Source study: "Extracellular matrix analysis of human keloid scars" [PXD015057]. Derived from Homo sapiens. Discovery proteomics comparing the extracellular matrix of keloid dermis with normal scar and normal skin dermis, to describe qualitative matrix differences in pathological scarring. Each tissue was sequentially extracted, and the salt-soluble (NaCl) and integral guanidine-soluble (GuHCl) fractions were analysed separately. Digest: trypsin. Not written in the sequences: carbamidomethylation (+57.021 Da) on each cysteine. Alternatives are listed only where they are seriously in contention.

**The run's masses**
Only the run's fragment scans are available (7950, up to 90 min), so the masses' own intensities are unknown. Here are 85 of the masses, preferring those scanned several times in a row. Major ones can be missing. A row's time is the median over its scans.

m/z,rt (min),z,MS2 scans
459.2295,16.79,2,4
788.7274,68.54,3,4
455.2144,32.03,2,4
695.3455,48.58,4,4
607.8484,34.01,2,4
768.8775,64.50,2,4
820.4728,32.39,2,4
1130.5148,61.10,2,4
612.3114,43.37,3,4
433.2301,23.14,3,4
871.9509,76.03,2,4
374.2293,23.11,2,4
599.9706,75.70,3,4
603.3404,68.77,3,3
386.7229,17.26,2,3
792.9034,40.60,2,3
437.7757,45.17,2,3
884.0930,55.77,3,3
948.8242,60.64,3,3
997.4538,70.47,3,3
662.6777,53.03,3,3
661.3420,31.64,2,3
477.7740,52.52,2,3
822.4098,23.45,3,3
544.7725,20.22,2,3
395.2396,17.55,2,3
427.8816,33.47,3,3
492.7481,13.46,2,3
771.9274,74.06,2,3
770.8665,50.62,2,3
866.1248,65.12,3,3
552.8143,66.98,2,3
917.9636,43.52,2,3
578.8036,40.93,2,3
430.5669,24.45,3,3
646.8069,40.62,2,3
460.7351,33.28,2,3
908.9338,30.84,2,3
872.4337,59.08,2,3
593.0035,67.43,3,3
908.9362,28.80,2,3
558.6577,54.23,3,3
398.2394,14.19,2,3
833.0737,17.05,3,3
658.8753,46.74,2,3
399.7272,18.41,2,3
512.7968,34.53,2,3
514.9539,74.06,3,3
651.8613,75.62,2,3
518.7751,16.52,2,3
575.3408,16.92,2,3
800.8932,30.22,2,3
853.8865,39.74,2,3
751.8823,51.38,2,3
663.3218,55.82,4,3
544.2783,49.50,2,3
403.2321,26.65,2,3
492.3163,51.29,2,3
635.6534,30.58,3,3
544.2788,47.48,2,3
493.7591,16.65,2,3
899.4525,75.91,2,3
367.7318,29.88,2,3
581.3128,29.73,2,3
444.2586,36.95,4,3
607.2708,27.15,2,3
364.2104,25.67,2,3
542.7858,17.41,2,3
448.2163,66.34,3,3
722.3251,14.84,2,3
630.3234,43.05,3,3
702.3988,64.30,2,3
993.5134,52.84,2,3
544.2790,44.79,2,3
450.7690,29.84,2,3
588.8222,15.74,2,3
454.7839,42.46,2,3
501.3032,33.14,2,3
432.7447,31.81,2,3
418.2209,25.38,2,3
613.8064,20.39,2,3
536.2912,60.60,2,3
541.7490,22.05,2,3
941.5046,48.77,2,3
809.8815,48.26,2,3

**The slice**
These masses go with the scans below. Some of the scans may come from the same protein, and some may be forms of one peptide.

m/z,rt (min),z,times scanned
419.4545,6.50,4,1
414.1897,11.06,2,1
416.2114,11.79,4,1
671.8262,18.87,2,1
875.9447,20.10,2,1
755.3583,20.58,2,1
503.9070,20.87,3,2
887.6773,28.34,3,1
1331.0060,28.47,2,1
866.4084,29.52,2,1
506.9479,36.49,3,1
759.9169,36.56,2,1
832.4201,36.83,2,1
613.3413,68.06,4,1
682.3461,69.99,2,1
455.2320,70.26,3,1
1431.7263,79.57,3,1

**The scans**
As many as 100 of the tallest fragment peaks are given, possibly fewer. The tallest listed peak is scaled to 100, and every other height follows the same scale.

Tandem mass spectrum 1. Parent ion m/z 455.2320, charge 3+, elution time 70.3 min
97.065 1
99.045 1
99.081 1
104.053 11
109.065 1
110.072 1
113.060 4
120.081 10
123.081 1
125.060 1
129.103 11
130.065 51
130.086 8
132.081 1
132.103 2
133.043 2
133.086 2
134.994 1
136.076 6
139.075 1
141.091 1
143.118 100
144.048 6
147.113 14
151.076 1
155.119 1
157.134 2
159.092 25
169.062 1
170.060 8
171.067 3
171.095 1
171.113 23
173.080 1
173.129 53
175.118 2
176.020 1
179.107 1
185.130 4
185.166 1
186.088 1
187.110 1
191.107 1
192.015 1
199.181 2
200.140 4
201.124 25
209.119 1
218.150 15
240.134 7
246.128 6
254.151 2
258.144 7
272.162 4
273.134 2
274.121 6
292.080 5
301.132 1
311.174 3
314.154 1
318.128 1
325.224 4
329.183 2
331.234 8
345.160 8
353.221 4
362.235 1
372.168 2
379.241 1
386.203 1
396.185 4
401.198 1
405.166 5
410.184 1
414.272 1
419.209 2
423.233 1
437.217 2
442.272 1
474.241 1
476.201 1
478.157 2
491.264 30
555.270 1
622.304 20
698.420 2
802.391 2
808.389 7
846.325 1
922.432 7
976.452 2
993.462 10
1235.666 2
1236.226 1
Peptide candidates:
* GISLANWMCLAK [0.99]
Source protein: Lysozyme C (LYZ, P61626)
Fragment annotation:
a2	143.118
y4	491.264
y2-NH3	201.124
W immonium	159.092
b2	171.113
y5	622.304
y2	218.150
y1	147.113
M immonium	104.053
y1-H2O	129.103
y8	993.462
y1-NH3	130.086
int(CLA)	345.160
y3	331.234
b3-H2O	240.134
b3	258.144
y6	808.389
y7	922.432
int(CL-CO)	246.128
int(CL)	274.121
int(MCL)	405.166
int(MC)	292.080
y6-NH3²⁺	396.185
b4-H2O	353.221
int(LA)	185.130
int(SLA)	272.162
y2-H2O	200.140
int(SLA-H2O)	254.151
int(WMC)	478.157
C(cam) immonium	133.043
int(NW-CO)	273.134
int(LA-CO)	157.134
y8-NH3	976.452
int(ANW)	372.168
int(SLAN)	386.203
int(NW)	301.132
int(AN)	186.088
int(MCLA)	476.201
b5	442.272
y4-NH3	474.241
int(WM)	318.128
a5	414.272

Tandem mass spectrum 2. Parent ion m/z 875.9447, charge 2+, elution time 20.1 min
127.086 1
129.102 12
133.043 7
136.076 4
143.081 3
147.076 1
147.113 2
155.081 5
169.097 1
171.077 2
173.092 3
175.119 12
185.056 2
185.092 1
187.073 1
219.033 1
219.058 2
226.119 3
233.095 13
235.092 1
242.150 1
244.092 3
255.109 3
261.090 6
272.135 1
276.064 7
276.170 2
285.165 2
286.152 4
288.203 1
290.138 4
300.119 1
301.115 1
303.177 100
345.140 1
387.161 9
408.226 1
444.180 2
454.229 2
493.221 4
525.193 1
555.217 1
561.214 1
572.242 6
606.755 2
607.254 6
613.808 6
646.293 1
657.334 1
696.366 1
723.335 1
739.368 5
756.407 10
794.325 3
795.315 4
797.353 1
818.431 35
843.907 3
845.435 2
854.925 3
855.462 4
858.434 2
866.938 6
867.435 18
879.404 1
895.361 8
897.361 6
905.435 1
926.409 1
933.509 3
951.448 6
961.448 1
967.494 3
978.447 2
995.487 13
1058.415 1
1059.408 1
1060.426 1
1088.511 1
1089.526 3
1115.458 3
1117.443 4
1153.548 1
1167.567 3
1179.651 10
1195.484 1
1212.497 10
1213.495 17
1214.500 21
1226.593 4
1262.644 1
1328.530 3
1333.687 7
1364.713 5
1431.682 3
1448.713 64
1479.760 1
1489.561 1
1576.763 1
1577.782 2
Peptide candidates:
* DRDGQPQVVPVAADQR [0.99]
Source protein: Tenascin-X (TNXB, P22105)
Fragment annotation:
y2	303.177
b14	1448.713
y15²⁺	818.431
precursor-NH3²⁺	867.435
b9	995.487
y1	175.119
y11	1179.651
y7	756.407
b3	387.161
b13	1333.687
b5	572.242
precursor-H2O²⁺	866.938
y13	1364.713
y7-NH3	739.368
y2-NH3	286.152
y8	855.462
int(QP)	226.119
a9	967.494
int(AA)	143.081
b14-NH3	1431.682
b2-NH3	255.109
int(DQ)	244.092
y2-H2O	285.165
b4	444.180
int(PVAAD)	454.229
y14	1479.760
b12	1262.644
int(DGQ)	301.115
b2	272.135
int(VAA)	242.150
int(AD)	187.073
b8-NH3	879.404
b15	1576.763
b7	797.353
b5-NH3	555.217

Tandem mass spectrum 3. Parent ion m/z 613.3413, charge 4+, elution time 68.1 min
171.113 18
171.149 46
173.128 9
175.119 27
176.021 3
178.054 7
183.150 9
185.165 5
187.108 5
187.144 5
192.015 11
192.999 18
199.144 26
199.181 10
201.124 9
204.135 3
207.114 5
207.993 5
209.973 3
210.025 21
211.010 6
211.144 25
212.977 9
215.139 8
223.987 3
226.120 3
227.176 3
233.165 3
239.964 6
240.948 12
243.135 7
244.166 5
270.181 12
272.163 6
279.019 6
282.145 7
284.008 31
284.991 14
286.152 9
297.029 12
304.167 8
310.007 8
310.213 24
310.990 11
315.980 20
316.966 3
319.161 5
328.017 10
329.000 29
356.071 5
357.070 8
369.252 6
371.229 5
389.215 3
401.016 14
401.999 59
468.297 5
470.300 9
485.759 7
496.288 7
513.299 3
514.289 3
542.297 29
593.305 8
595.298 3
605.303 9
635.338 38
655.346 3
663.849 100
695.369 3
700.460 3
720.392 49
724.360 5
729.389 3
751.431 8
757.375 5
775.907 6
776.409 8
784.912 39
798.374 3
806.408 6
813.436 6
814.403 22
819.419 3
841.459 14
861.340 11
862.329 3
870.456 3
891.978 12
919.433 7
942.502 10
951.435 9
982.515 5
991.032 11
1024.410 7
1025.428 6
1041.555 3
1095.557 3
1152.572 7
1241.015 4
Peptide candidates:
* VVAVTPTTLELGWLRPQAEVDR [0.99]
Source protein: Tenascin-X (TNXB, P22105)
Fragment annotation:
y11²⁺	663.849
y12²⁺	720.392
a2	171.149
y13²⁺	784.912
y10²⁺	635.338
y9²⁺	542.297
y1	175.119
b2	199.144
y7	814.403
int(VA)	171.113
y14²⁺	841.459
b3	270.181
y15²⁺	891.978
y17²⁺	991.032
y16²⁺	942.502
int(VT)	201.124
int(VT-CO)	173.128
b5	470.300
int(TL)	215.139
b8-H2O	751.431
y13-H2O²⁺ 13C	776.409
int(LE)	243.135
y8²⁺	485.759
b4	369.252
int(AVT)	272.163
y13-H2O²⁺	775.907
int(VAVT)	371.229
y17-NH3²⁺	982.515
int(TL-CO)	187.144
y18²⁺	1041.555
y3	389.215
int(PQ)	226.120

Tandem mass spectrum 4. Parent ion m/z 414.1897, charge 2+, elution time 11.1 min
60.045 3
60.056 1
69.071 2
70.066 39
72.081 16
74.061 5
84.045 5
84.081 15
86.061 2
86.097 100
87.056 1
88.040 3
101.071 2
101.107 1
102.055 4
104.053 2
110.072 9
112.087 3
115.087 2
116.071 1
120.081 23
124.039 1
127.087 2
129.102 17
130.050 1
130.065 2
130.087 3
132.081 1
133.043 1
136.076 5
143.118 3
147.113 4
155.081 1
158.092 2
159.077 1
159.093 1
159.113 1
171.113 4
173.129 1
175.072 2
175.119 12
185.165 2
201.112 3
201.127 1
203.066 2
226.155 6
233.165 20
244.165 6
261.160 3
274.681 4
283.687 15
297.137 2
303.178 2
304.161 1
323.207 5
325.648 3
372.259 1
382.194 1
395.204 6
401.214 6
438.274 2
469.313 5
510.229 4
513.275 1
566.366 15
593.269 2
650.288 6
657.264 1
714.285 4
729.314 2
Peptide candidates:
* LGM[Oxidation]DGYR [0.99]
Source protein: Lysozyme C (LYZ, P61626)
Fragment annotation:
L/I immonium	86.097
y1	175.119
y6-CH4SO	650.288
y3	395.204
Y immonium	136.076
b2	171.113
y6	714.285
y4	510.229
a2	143.118
D immonium	88.040
R-NH3 immonium	112.087
y5-CH4SO	593.269
y1-NH3	158.092
M immonium	104.053
y5	657.264

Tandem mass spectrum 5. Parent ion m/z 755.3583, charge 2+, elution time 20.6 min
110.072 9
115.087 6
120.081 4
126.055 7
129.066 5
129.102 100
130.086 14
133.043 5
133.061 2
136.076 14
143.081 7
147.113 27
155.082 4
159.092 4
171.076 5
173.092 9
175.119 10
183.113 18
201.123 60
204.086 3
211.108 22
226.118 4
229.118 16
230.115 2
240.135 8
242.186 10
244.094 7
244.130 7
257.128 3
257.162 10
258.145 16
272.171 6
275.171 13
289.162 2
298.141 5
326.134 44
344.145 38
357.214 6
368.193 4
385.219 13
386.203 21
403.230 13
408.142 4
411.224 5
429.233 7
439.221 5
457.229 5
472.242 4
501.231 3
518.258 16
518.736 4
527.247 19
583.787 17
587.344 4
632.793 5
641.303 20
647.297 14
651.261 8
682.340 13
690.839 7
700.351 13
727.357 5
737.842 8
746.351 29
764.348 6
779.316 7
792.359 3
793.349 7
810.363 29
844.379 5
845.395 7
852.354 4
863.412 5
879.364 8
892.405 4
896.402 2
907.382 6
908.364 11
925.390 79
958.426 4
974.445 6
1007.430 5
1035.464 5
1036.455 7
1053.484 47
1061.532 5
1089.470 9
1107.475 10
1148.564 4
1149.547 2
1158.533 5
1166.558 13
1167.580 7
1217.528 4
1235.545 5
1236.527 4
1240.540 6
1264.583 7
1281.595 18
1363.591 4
Peptide candidates:
* EVDLKDYEDQQK [0.99]
Source protein: Fibrinogen alpha chain (FGA, P02671)
Fragment annotation:
y1-H2O	129.102
y7	925.390
a2	201.123
y8	1053.484
b3-H2O	326.134
b3	344.145
y6	810.363
precursor-H2O²⁺	746.351
y1	147.113
b2-H2O	211.108
y3-NH3	386.203
y10²⁺	641.303
y8²⁺	527.247
y10	1281.595
y9²⁺	583.787
y4	518.258
y2-NH3	258.145
b2	229.118
Y immonium	136.076
y5	647.297
y1-NH3	130.086
b6	700.351
y9	1166.558
y3	403.230
y2	275.171
b6-H2O	682.340
y3-H2O	385.219
y7-NH3	908.364
int(LK)	242.186
b9	1107.475
y2-H2O	257.162
b9-H2O	1089.470
y8-NH3	1036.455
int(DQ)	244.094
a4	429.233
int(KD)	244.130
y11²⁺	690.839
y7-H2O	907.382
b8-H2O	974.445
int(DLK)	357.214
b4	457.229
b10	1235.545
b7	863.412
b4-H2O	439.221
y10-NH3²⁺	632.793
int(DLKD)	472.242
y9-H2O	1148.564
int(DYE)	408.142
y8-NH3²⁺	518.736
b11	1363.591
b10-H2O	1217.528
y4-NH3	501.231
y6-H2O	792.359
y9-NH3	1149.547

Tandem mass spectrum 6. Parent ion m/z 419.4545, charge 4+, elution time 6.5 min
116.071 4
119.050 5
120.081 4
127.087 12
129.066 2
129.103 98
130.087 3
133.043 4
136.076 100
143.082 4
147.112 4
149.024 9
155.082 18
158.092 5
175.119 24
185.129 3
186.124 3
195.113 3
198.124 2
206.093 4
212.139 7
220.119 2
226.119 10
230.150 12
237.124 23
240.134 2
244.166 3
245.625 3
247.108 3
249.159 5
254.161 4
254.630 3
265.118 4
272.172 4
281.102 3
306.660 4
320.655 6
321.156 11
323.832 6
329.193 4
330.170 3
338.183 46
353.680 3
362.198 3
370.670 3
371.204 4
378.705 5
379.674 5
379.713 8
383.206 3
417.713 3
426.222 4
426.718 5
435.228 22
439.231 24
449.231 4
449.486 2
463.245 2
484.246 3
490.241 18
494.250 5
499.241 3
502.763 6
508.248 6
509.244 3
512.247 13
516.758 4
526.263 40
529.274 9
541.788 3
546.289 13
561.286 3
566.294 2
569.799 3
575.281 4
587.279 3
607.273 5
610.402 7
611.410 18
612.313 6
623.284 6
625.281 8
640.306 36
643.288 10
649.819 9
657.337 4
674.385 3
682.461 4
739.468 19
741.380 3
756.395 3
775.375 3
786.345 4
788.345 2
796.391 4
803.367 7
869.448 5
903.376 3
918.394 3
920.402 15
Peptide candidates:
* TYSRRTSSHSSSYR [0.99]
Source protein: Histone-lysine N-methyltransferase SETD2 (SETD2, Q9BYW2)
Fragment annotation:
Y immonium	136.076
y2	338.183
y1	175.119
a2	237.124
b4-H2O	490.241
y4	512.247
y2-NH3	321.156
b4	508.248
b7²⁺	426.718
y1-NH3	158.092
b2	265.118
y10-H2O²⁺	575.281
b7-H2O²⁺	417.713
b4²⁺	254.630
b6²⁺	383.206
b4-H2O²⁺	245.625
b2-H2O	247.108

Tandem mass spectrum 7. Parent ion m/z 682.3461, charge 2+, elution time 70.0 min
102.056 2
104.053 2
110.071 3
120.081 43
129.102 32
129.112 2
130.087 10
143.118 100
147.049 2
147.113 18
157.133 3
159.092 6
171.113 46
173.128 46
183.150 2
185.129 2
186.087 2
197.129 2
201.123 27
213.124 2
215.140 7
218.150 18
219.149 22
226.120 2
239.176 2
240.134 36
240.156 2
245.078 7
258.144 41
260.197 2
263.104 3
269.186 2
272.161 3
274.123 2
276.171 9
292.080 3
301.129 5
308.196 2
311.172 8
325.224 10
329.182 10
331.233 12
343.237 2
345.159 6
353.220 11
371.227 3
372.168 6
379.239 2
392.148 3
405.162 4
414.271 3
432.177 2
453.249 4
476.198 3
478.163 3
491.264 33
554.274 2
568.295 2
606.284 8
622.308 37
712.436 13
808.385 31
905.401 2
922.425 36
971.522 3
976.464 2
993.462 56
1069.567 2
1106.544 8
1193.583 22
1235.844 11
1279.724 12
Same neutral mass as scan 1, at another charge and at about the same time. Shared peaks include scan 1's y1, y2, y3, y4, y5, y6, y7 and y8.
Peptide candidates:
* GISLANWMCLAK [0.99]
Source protein: Lysozyme C (LYZ, P61626)
Fragment annotation:
a2	143.118
y8	993.462
b2	171.113
b3	258.144
y5	622.308
y7	922.425
b3-H2O	240.134
y4	491.264
y1-H2O	129.102
y6	808.385
y2-NH3	201.123
y10	1193.583
y1	147.113
y2	218.150
y3	331.233
b4-H2O	353.220
y1-NH3	130.087
y9	1106.544
int(CLA)	345.159
int(ANW)	372.168
W immonium	159.092
int(NW)	301.129
int(MCL)	405.162
int(MC)	292.080
int(SLA)	272.161
int(MCLA)	476.198
int(LA-CO)	157.133
b4	371.227
int(LA)	185.129
int(CL)	274.123
int(AN)	186.087
y7-NH3	905.401
a4	343.237
M immonium	104.053

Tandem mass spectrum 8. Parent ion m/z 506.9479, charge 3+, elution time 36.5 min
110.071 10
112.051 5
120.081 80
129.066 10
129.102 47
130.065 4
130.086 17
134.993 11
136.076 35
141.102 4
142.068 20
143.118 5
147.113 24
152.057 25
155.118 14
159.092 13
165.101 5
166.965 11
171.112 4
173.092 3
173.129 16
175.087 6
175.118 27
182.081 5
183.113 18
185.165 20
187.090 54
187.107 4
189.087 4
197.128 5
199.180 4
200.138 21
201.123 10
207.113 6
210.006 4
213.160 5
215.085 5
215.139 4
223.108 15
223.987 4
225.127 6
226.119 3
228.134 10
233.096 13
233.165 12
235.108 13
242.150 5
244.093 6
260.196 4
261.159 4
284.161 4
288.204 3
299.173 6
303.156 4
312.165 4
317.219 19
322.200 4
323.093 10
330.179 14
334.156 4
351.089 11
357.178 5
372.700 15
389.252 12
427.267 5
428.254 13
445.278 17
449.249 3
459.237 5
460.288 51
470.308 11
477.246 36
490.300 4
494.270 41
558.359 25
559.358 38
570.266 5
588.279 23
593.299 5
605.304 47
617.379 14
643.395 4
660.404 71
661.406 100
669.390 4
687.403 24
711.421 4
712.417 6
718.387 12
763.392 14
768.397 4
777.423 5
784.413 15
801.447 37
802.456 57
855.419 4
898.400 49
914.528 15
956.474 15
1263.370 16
Peptide candidates:
* KGGSFQLNELQGLK [0.99]
Source protein: Lactotransferrin (LTF, P02788)
Fragment annotation:
F immonium	120.081
b6	605.304
y1-H2O	129.102
y7	801.447
b5	477.246
y5	558.359
y1	147.113
y6	687.403
b6-NH3	588.279
y3	317.219
y1-NH3	130.086
y4	445.278
y8	914.528
y7-NH3	784.413
b4	330.179
y4-NH3	428.254
b7	718.387
int(LQG)	299.173
y4-H2O	427.267
int(LNE)	357.178
b5-H2O	459.237
b11-NH3²⁺	593.299
b4-H2O	312.165
b6²⁺	303.156
y6-H2O	669.390
y2	260.196
b3-NH3	226.119
a5	449.249

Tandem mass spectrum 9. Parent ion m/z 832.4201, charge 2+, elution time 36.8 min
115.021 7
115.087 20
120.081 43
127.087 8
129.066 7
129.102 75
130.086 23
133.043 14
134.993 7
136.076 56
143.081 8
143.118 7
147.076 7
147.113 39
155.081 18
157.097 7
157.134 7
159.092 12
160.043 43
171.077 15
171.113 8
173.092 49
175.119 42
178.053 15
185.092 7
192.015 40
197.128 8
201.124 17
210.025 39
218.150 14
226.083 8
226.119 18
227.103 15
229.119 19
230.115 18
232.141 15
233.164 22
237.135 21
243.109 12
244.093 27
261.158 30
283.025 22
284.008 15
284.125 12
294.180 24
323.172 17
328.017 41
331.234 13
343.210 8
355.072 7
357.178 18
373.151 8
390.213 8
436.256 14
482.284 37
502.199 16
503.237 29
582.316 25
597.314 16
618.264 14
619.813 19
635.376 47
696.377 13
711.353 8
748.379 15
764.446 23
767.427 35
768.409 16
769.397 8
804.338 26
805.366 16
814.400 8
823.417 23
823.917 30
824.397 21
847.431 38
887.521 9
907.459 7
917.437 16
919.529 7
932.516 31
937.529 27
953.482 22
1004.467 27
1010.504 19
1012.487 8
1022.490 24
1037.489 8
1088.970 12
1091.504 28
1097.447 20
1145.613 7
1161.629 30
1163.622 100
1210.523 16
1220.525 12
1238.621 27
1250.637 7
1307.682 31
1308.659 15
Peptide candidates:
* QDLGSPEGIAVDHLGR [0.99]
Source protein: Nidogen-1 (NID1, P14543)
Fragment annotation:
y11	1163.622
y1	175.119
y4	482.284
y7	767.427
y13	1307.682
precursor-NH3²⁺	823.917
y9	937.529
b2	244.093
y11²⁺	582.316
precursor-H2O²⁺	823.417
b3	357.178
y5	597.314
y15²⁺	768.409
y2	232.141
y6	696.377
int(PEG)	284.125
b2-H2O	226.083
y12	1250.637
y11-H2O	1145.613
y9-H2O	919.529

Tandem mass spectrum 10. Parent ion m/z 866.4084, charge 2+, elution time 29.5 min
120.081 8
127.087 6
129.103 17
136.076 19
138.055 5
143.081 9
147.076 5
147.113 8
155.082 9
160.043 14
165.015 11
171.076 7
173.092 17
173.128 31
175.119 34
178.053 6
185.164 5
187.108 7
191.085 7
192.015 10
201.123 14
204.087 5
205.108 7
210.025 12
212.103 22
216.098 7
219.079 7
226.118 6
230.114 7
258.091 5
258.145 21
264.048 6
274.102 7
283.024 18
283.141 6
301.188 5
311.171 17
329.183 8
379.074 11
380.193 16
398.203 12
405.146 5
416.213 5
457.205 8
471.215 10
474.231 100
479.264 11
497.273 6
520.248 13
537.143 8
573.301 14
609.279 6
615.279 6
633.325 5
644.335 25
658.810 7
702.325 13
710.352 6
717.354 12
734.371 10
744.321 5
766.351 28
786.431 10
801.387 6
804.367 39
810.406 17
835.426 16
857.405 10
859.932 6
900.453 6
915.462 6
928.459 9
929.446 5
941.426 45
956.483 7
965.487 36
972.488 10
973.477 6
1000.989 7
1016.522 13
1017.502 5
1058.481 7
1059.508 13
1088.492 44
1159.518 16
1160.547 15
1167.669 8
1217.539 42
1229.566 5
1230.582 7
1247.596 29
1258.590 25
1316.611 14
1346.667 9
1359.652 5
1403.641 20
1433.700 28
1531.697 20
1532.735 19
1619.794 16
Peptide candidates:
* SIGASVEFHCAVPSDR [0.99]
Source protein: Basement membrane-specific heparan sulfate proteoglycan core protein (HSPG2, P98160)
Fragment annotation:
y4	474.231
y8	941.426
b10	1088.492
y10	1217.539
y7	804.367
y1	175.119
a2	173.128
y14²⁺	766.351
b12	1258.590
b7	644.335
b3	258.145
y12	1403.641
y14	1531.697
b4-H2O	311.171
b11	1159.518
y5	573.301
y11	1316.611
b2	201.123
y12²⁺	702.325
b5-H2O	398.203
y8²⁺	471.215
precursor-H2O²⁺	857.405
b9	928.459
b4	329.183
y4-NH3	457.205
F immonium	120.081
int(GAS)	216.098
y11²⁺	658.810
int(SV)	187.108
b6-H2O	497.273
a9	900.453
y10²⁺	609.279
b5	416.213
a4	301.188

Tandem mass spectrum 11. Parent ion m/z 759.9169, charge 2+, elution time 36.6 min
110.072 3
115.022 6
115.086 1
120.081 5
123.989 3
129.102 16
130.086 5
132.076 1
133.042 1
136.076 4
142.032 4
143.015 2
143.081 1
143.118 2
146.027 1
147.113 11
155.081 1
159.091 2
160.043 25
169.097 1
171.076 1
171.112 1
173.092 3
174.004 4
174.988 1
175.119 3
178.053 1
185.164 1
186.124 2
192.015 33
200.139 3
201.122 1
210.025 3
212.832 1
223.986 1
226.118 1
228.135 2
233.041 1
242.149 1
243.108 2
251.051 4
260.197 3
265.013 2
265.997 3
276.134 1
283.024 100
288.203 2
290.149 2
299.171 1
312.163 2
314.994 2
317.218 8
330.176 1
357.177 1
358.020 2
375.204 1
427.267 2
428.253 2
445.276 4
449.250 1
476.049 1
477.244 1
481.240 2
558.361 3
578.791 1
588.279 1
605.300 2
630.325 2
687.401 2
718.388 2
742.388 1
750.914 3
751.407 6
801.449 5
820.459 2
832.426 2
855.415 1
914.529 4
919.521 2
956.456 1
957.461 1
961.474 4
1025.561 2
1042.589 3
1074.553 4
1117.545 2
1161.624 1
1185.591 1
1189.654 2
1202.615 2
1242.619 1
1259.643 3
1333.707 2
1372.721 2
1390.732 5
Same neutral mass as scan 8, in a different charge state and at about the same time. Shared peaks include scan 8's y1, y2, y3, y4, y5, y6, y7 and y8.
Peptide candidates:
* KGGSFQLNELQGLK [0.99]
Source protein: Lactotransferrin (LTF, P02788)
Fragment annotation:
y1-H2O	129.102
y1	147.113
y3	317.218
precursor-NH3²⁺	751.407
y13	1390.732
F immonium	120.081
y7	801.449
y1-NH3	130.086
b9	961.474
y8	914.529
b10	1074.553
y4	445.276
precursor-H2O²⁺	750.914
b12	1259.643
y5	558.361
y9	1042.589
y2	260.197
b7	718.388
y10	1189.654
y9-NH3	1025.561
b13	1372.721
y4-NH3	428.253
b12²⁺	630.325
b2	186.124
b6	605.300
b11	1202.615
b9²⁺	481.240
y4-H2O	427.267
b4-H2O	312.163
y12	1333.707
b8	832.426
y6	687.401
b6-NH3	588.279
int(LNE)	357.177
b5	477.244
b11-NH3	1185.591
int(LQG)	299.171
y8-NH3²⁺	449.250
b2-NH3	169.097
b4	330.176
b3-NH3	226.118
b12-NH3	1242.619

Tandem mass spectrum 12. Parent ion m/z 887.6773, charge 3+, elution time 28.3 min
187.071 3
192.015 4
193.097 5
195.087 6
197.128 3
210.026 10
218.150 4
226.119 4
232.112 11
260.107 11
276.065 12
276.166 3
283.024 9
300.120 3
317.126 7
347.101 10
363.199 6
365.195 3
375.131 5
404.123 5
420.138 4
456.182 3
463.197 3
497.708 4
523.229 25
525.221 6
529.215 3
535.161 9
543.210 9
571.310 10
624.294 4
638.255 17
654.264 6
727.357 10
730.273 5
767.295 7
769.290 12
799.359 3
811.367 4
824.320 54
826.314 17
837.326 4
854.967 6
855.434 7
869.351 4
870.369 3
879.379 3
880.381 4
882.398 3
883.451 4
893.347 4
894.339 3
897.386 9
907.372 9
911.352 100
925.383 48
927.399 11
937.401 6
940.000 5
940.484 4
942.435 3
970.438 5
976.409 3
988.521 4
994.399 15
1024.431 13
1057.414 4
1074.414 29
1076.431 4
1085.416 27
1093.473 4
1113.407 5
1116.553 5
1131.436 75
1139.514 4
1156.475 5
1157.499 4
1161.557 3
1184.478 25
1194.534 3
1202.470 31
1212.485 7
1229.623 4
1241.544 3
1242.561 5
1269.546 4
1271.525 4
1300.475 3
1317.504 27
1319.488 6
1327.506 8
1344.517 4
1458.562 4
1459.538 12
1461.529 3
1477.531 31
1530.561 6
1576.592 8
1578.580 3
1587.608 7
Peptide candidates:
* GHGLCEDGVCVCDAGYSGEDCSTR [0.99]
Source protein: Tenascin-X (TNXB, P22105)
Fragment annotation:
y8	911.352
y10	1131.436
y7	824.320
b9	925.383
y13	1477.531
y11	1202.470
y9	1074.414
b10	1085.416
y12	1317.504
b11	1184.478
y4	523.229
y5	638.255
b8	826.314
b13	1459.538
int(CD)	276.065
b7	769.290
int(VC-CO)	232.112
int(VC)	260.107
int(CDA)	347.101
b9-H2O	907.372
b10²⁺	543.210
a9	897.386
int(CVCD)	535.161
y14	1576.592
y6	767.295
int(GVC)	317.126
b15	1587.608
b5	525.221
b14	1530.561
y3	363.199
b2	195.087
b6	654.264
int(VCD)	375.131
b13²⁺	730.273
int(CDAG)	404.123
a10	1057.414
y8-H2O	893.347
b12	1344.517
int(CVC)	420.138
y2	276.166
b4	365.195
int(DA)	187.071
y8²⁺	456.182
b9²⁺	463.197
y12-NH3	1300.475

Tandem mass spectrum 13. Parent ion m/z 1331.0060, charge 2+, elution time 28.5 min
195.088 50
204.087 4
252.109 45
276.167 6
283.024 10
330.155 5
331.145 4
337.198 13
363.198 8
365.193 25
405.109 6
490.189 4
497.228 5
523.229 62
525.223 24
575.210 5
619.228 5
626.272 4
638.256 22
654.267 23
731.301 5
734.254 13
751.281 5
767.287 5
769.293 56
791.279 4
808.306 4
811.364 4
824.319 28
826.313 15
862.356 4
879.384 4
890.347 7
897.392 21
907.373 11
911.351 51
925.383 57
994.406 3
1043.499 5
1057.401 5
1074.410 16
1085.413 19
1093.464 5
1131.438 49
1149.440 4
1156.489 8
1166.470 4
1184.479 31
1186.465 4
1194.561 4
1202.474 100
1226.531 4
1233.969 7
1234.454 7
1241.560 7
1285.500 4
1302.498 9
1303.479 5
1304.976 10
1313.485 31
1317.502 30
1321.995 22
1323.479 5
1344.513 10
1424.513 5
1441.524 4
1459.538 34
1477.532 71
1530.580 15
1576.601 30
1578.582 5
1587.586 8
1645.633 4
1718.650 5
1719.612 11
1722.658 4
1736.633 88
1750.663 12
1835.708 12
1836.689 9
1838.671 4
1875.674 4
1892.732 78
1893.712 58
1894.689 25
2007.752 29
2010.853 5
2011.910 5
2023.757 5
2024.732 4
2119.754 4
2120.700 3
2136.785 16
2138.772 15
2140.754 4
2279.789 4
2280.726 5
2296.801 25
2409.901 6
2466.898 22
Same neutral mass as scan 12, at another charge and at about the same time. The peaks in common include scan 12's y7, y8, y9, y10, y11, y12, y13 and y14.
Peptide candidates:
* GHGLCEDGVCVCDAGYSGEDCSTR [0.99]
Source protein: Tenascin-X (TNXB, P22105)
Fragment annotation:
y11	1202.474
y15	1736.633
y17	1892.732
y13	1477.532
y4	523.229
b9	925.383
b7	769.293
y8	911.351
b2	195.088
y10	1131.438
b3	252.109
b13	1459.538
b11	1184.479
y12	1317.502
y14	1576.601
y18	2007.752
y7	824.319
y20	2296.801
b4	365.193
b5	525.223
b6	654.267
y5	638.256
precursor-H2O²⁺	1321.995
a9	897.392
b10	1085.413
y19	2136.785
y9	1074.410
b14	1530.580
b20	2138.772
b8	826.313
a4	337.198
y16	1835.708
b16	1750.663
y15-NH3	1719.612
b9-H2O	907.373
b12	1344.513
y23²⁺	1302.498
b15	1587.586
y3	363.198
a11	1156.489
y22²⁺	1233.969
y21	2409.901
int(CED)	405.109
y2	276.167
b19	2023.757
b7-H2O	751.281
a5	497.228
y20-NH3	2279.789
b8-H2O	808.306
int(GLC)	331.145
a6	626.272
a16	1722.658
b13-H2O	1441.524
y19-NH3	2119.754
b11-H2O	1166.470

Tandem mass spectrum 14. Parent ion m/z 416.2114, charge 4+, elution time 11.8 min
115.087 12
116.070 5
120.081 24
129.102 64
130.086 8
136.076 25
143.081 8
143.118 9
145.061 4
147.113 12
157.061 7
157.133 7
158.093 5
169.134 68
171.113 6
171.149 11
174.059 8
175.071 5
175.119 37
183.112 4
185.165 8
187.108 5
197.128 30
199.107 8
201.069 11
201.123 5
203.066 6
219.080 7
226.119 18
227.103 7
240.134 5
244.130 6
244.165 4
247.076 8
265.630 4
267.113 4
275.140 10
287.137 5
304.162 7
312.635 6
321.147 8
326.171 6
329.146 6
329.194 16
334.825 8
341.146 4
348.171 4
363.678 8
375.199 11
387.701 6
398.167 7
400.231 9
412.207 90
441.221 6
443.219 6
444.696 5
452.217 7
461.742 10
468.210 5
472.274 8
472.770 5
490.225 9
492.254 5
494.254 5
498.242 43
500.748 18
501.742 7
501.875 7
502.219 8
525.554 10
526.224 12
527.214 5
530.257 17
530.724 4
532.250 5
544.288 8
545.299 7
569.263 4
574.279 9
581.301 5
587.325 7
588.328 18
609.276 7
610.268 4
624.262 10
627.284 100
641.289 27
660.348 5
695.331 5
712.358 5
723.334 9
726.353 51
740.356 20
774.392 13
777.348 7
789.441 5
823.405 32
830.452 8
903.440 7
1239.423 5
Peptide candidates:
* DKDGPQVVPVEGHER [0.95]
Source protein: Tenascin-X (TNXB, P22105)
Fragment annotation:
y5	627.284
y7²⁺	412.207
int(VP-CO)	169.134
y6	726.353
y4	498.242
y1	175.119
y7	823.405
int(VP)	197.128
b6	641.289
b7	740.356
b2-H2O	226.119
y7³⁺	275.140
y8²⁺	461.742
b6-NH3	624.262
b7-NH3	723.334
y6²⁺	363.678
b6²⁺	321.147
y2	304.162
y5-H2O	609.276
b4-H2O	398.167
b2-NH3	227.103
b2	244.130
b6-NH3²⁺	312.635
y3	441.221
int(PVE)	326.171
a7	712.358
y2-NH3	287.137
y1-NH3	158.093
b3-H2O	341.146

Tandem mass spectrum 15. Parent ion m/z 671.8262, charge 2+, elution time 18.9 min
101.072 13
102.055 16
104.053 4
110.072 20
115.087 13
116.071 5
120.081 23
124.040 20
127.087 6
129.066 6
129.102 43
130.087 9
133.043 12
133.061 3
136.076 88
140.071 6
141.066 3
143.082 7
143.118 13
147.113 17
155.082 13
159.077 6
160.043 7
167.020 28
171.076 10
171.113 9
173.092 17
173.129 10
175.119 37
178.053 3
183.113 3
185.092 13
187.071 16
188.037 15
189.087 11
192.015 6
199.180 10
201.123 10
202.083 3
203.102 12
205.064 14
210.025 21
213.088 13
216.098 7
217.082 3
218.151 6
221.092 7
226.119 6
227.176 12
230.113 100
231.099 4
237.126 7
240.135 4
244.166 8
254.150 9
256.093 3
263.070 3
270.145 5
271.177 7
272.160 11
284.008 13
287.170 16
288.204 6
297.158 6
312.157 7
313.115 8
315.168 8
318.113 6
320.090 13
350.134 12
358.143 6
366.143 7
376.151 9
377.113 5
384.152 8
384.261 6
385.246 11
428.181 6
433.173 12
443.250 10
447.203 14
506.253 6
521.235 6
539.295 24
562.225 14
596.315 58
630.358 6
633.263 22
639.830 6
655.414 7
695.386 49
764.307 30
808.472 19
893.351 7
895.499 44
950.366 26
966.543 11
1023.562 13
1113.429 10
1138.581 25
Peptide candidates:
* GM[Oxidation]DGASIVGPP[Oxidation]GPR [0.65]
* anything else [0.35]
Source protein: Collagen alpha-1(XV) chain (COL15A1, P39059), if the peptide is right
Fragment annotation:
y6	596.315
y7	695.386
y9	895.499
y1	175.119
y12	1138.581
y5	539.295
y8	808.472
b2	205.064
b3	320.090
y11	1023.562
int(ASI)	272.160
y10	966.543
int(VGP)	254.150
b4-CH4SO	313.115
b5-CH4SO	384.152
int(GAS)	216.098
precursor-CH4SO²⁺	639.830
b4	377.113
M immonium	104.053
b3-CH4SO	256.093
b2-CH4SO	141.066

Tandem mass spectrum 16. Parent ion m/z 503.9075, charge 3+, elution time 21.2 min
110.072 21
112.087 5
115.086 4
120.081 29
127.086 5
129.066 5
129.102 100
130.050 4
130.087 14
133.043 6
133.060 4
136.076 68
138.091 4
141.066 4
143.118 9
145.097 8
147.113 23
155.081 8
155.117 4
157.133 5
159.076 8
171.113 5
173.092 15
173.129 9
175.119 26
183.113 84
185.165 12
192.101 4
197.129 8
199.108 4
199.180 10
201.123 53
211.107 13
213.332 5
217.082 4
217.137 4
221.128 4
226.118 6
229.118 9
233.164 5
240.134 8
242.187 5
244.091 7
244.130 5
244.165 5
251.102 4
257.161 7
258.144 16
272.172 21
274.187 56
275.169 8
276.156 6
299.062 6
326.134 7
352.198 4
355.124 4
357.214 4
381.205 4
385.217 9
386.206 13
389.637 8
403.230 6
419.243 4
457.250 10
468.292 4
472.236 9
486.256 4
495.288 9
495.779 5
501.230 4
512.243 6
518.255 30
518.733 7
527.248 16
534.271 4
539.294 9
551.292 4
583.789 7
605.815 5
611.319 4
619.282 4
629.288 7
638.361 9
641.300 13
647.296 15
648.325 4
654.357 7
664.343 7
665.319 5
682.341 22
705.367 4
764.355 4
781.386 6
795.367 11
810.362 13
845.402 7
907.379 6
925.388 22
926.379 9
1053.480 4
Same neutral mass as scan 5, at another charge. The peaks in common include scan 5's y4, y5, y6, y7, y8, y8²⁺, y9²⁺ and y10²⁺.
Peptide candidates:
* EVDLKDYEDQQK [0.99]
Source protein: Fibrinogen alpha chain (FGA, P02671)
Fragment annotation:
y1-H2O	129.102
Y immonium	136.076
a2	201.123
y4	518.255
y1	147.113
b6-H2O	682.341
y7	925.388
y8²⁺	527.248
y2-NH3	258.144
y5	647.296
y1-NH3	130.087
y10²⁺	641.300
b2-H2O	211.107
y3-NH3	386.206
y6	810.362
int(DLKD)	472.236
b2	229.118
y3-H2O	385.217
y2	275.169
y8-NH3²⁺	518.733
y5-H2O	629.288
b7-H2O	845.402
b3-H2O	326.134
y2-H2O	257.161
y9²⁺	583.789
y3	403.230
y7-H2O	907.379
y2²⁺	138.091
int(DLK)	357.214
y4-NH3	501.230
y8	1053.480

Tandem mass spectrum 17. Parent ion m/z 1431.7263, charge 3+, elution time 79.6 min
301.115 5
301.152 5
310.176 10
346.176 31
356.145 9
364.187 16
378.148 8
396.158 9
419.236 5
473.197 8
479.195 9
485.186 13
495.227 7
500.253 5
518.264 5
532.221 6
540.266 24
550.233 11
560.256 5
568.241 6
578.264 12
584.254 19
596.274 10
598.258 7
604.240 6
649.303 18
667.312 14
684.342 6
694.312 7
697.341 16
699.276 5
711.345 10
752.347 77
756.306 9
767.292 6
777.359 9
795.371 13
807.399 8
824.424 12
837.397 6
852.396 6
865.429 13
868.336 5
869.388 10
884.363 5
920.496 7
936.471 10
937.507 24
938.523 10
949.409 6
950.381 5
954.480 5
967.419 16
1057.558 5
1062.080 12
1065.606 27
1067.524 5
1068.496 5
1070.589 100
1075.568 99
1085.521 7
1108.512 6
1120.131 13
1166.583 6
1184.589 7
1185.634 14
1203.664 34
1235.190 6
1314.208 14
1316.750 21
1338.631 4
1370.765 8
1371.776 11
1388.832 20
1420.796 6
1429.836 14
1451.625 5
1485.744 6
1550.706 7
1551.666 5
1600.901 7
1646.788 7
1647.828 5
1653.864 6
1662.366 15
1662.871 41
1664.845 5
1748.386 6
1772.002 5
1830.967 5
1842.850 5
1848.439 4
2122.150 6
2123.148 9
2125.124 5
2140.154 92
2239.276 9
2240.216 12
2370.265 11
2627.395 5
Peptide candidates: no reliable match

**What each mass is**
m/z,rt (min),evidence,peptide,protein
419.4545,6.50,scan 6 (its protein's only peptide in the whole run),TYSRRTSSHSSSYR,SETD2 (rests on one peptide)
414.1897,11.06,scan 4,LGM[Oxidation]DGYR,LYZ
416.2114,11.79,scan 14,DKDGPQVVPVEGHER,TNXB
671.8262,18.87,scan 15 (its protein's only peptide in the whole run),GM[Oxidation]DGASIVGPP[Oxidation]GPR (uncertain),"COL15A1, if the peptide is right (rests on one peptide)"
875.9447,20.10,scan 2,DRDGQPQVVPVAADQR,TNXB
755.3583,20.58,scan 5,EVDLKDYEDQQK,FGA
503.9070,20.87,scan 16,EVDLKDYEDQQK,FGA
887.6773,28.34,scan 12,GHGLCEDGVCVCDAGYSGEDCSTR,TNXB
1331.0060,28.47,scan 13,GHGLCEDGVCVCDAGYSGEDCSTR,TNXB
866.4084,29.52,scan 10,SIGASVEFHCAVPSDR,HSPG2
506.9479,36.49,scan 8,KGGSFQLNELQGLK,LTF
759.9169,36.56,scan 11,KGGSFQLNELQGLK,LTF
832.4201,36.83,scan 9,QDLGSPEGIAVDHLGR,NID1
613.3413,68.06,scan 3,VVAVTPTTLELGWLRPQAEVDR,TNXB
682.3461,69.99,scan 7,GISLANWMCLAK,LYZ
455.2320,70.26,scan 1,GISLANWMCLAK,LYZ
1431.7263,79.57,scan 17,unknown,-

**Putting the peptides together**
- Scans 1, 4 and 7: 2 peptides of Lysozyme C (LYZ, P61626). These scans cover residues 33-51 of its 148 residues.
- Scans 2, 3, 12, 13 and 14: 4 peptides of Tenascin-X (TNXB, P22105). These scans cover residues 534-557, 848-869, 1613-1628 and 1710-1724 of its 4244 residues.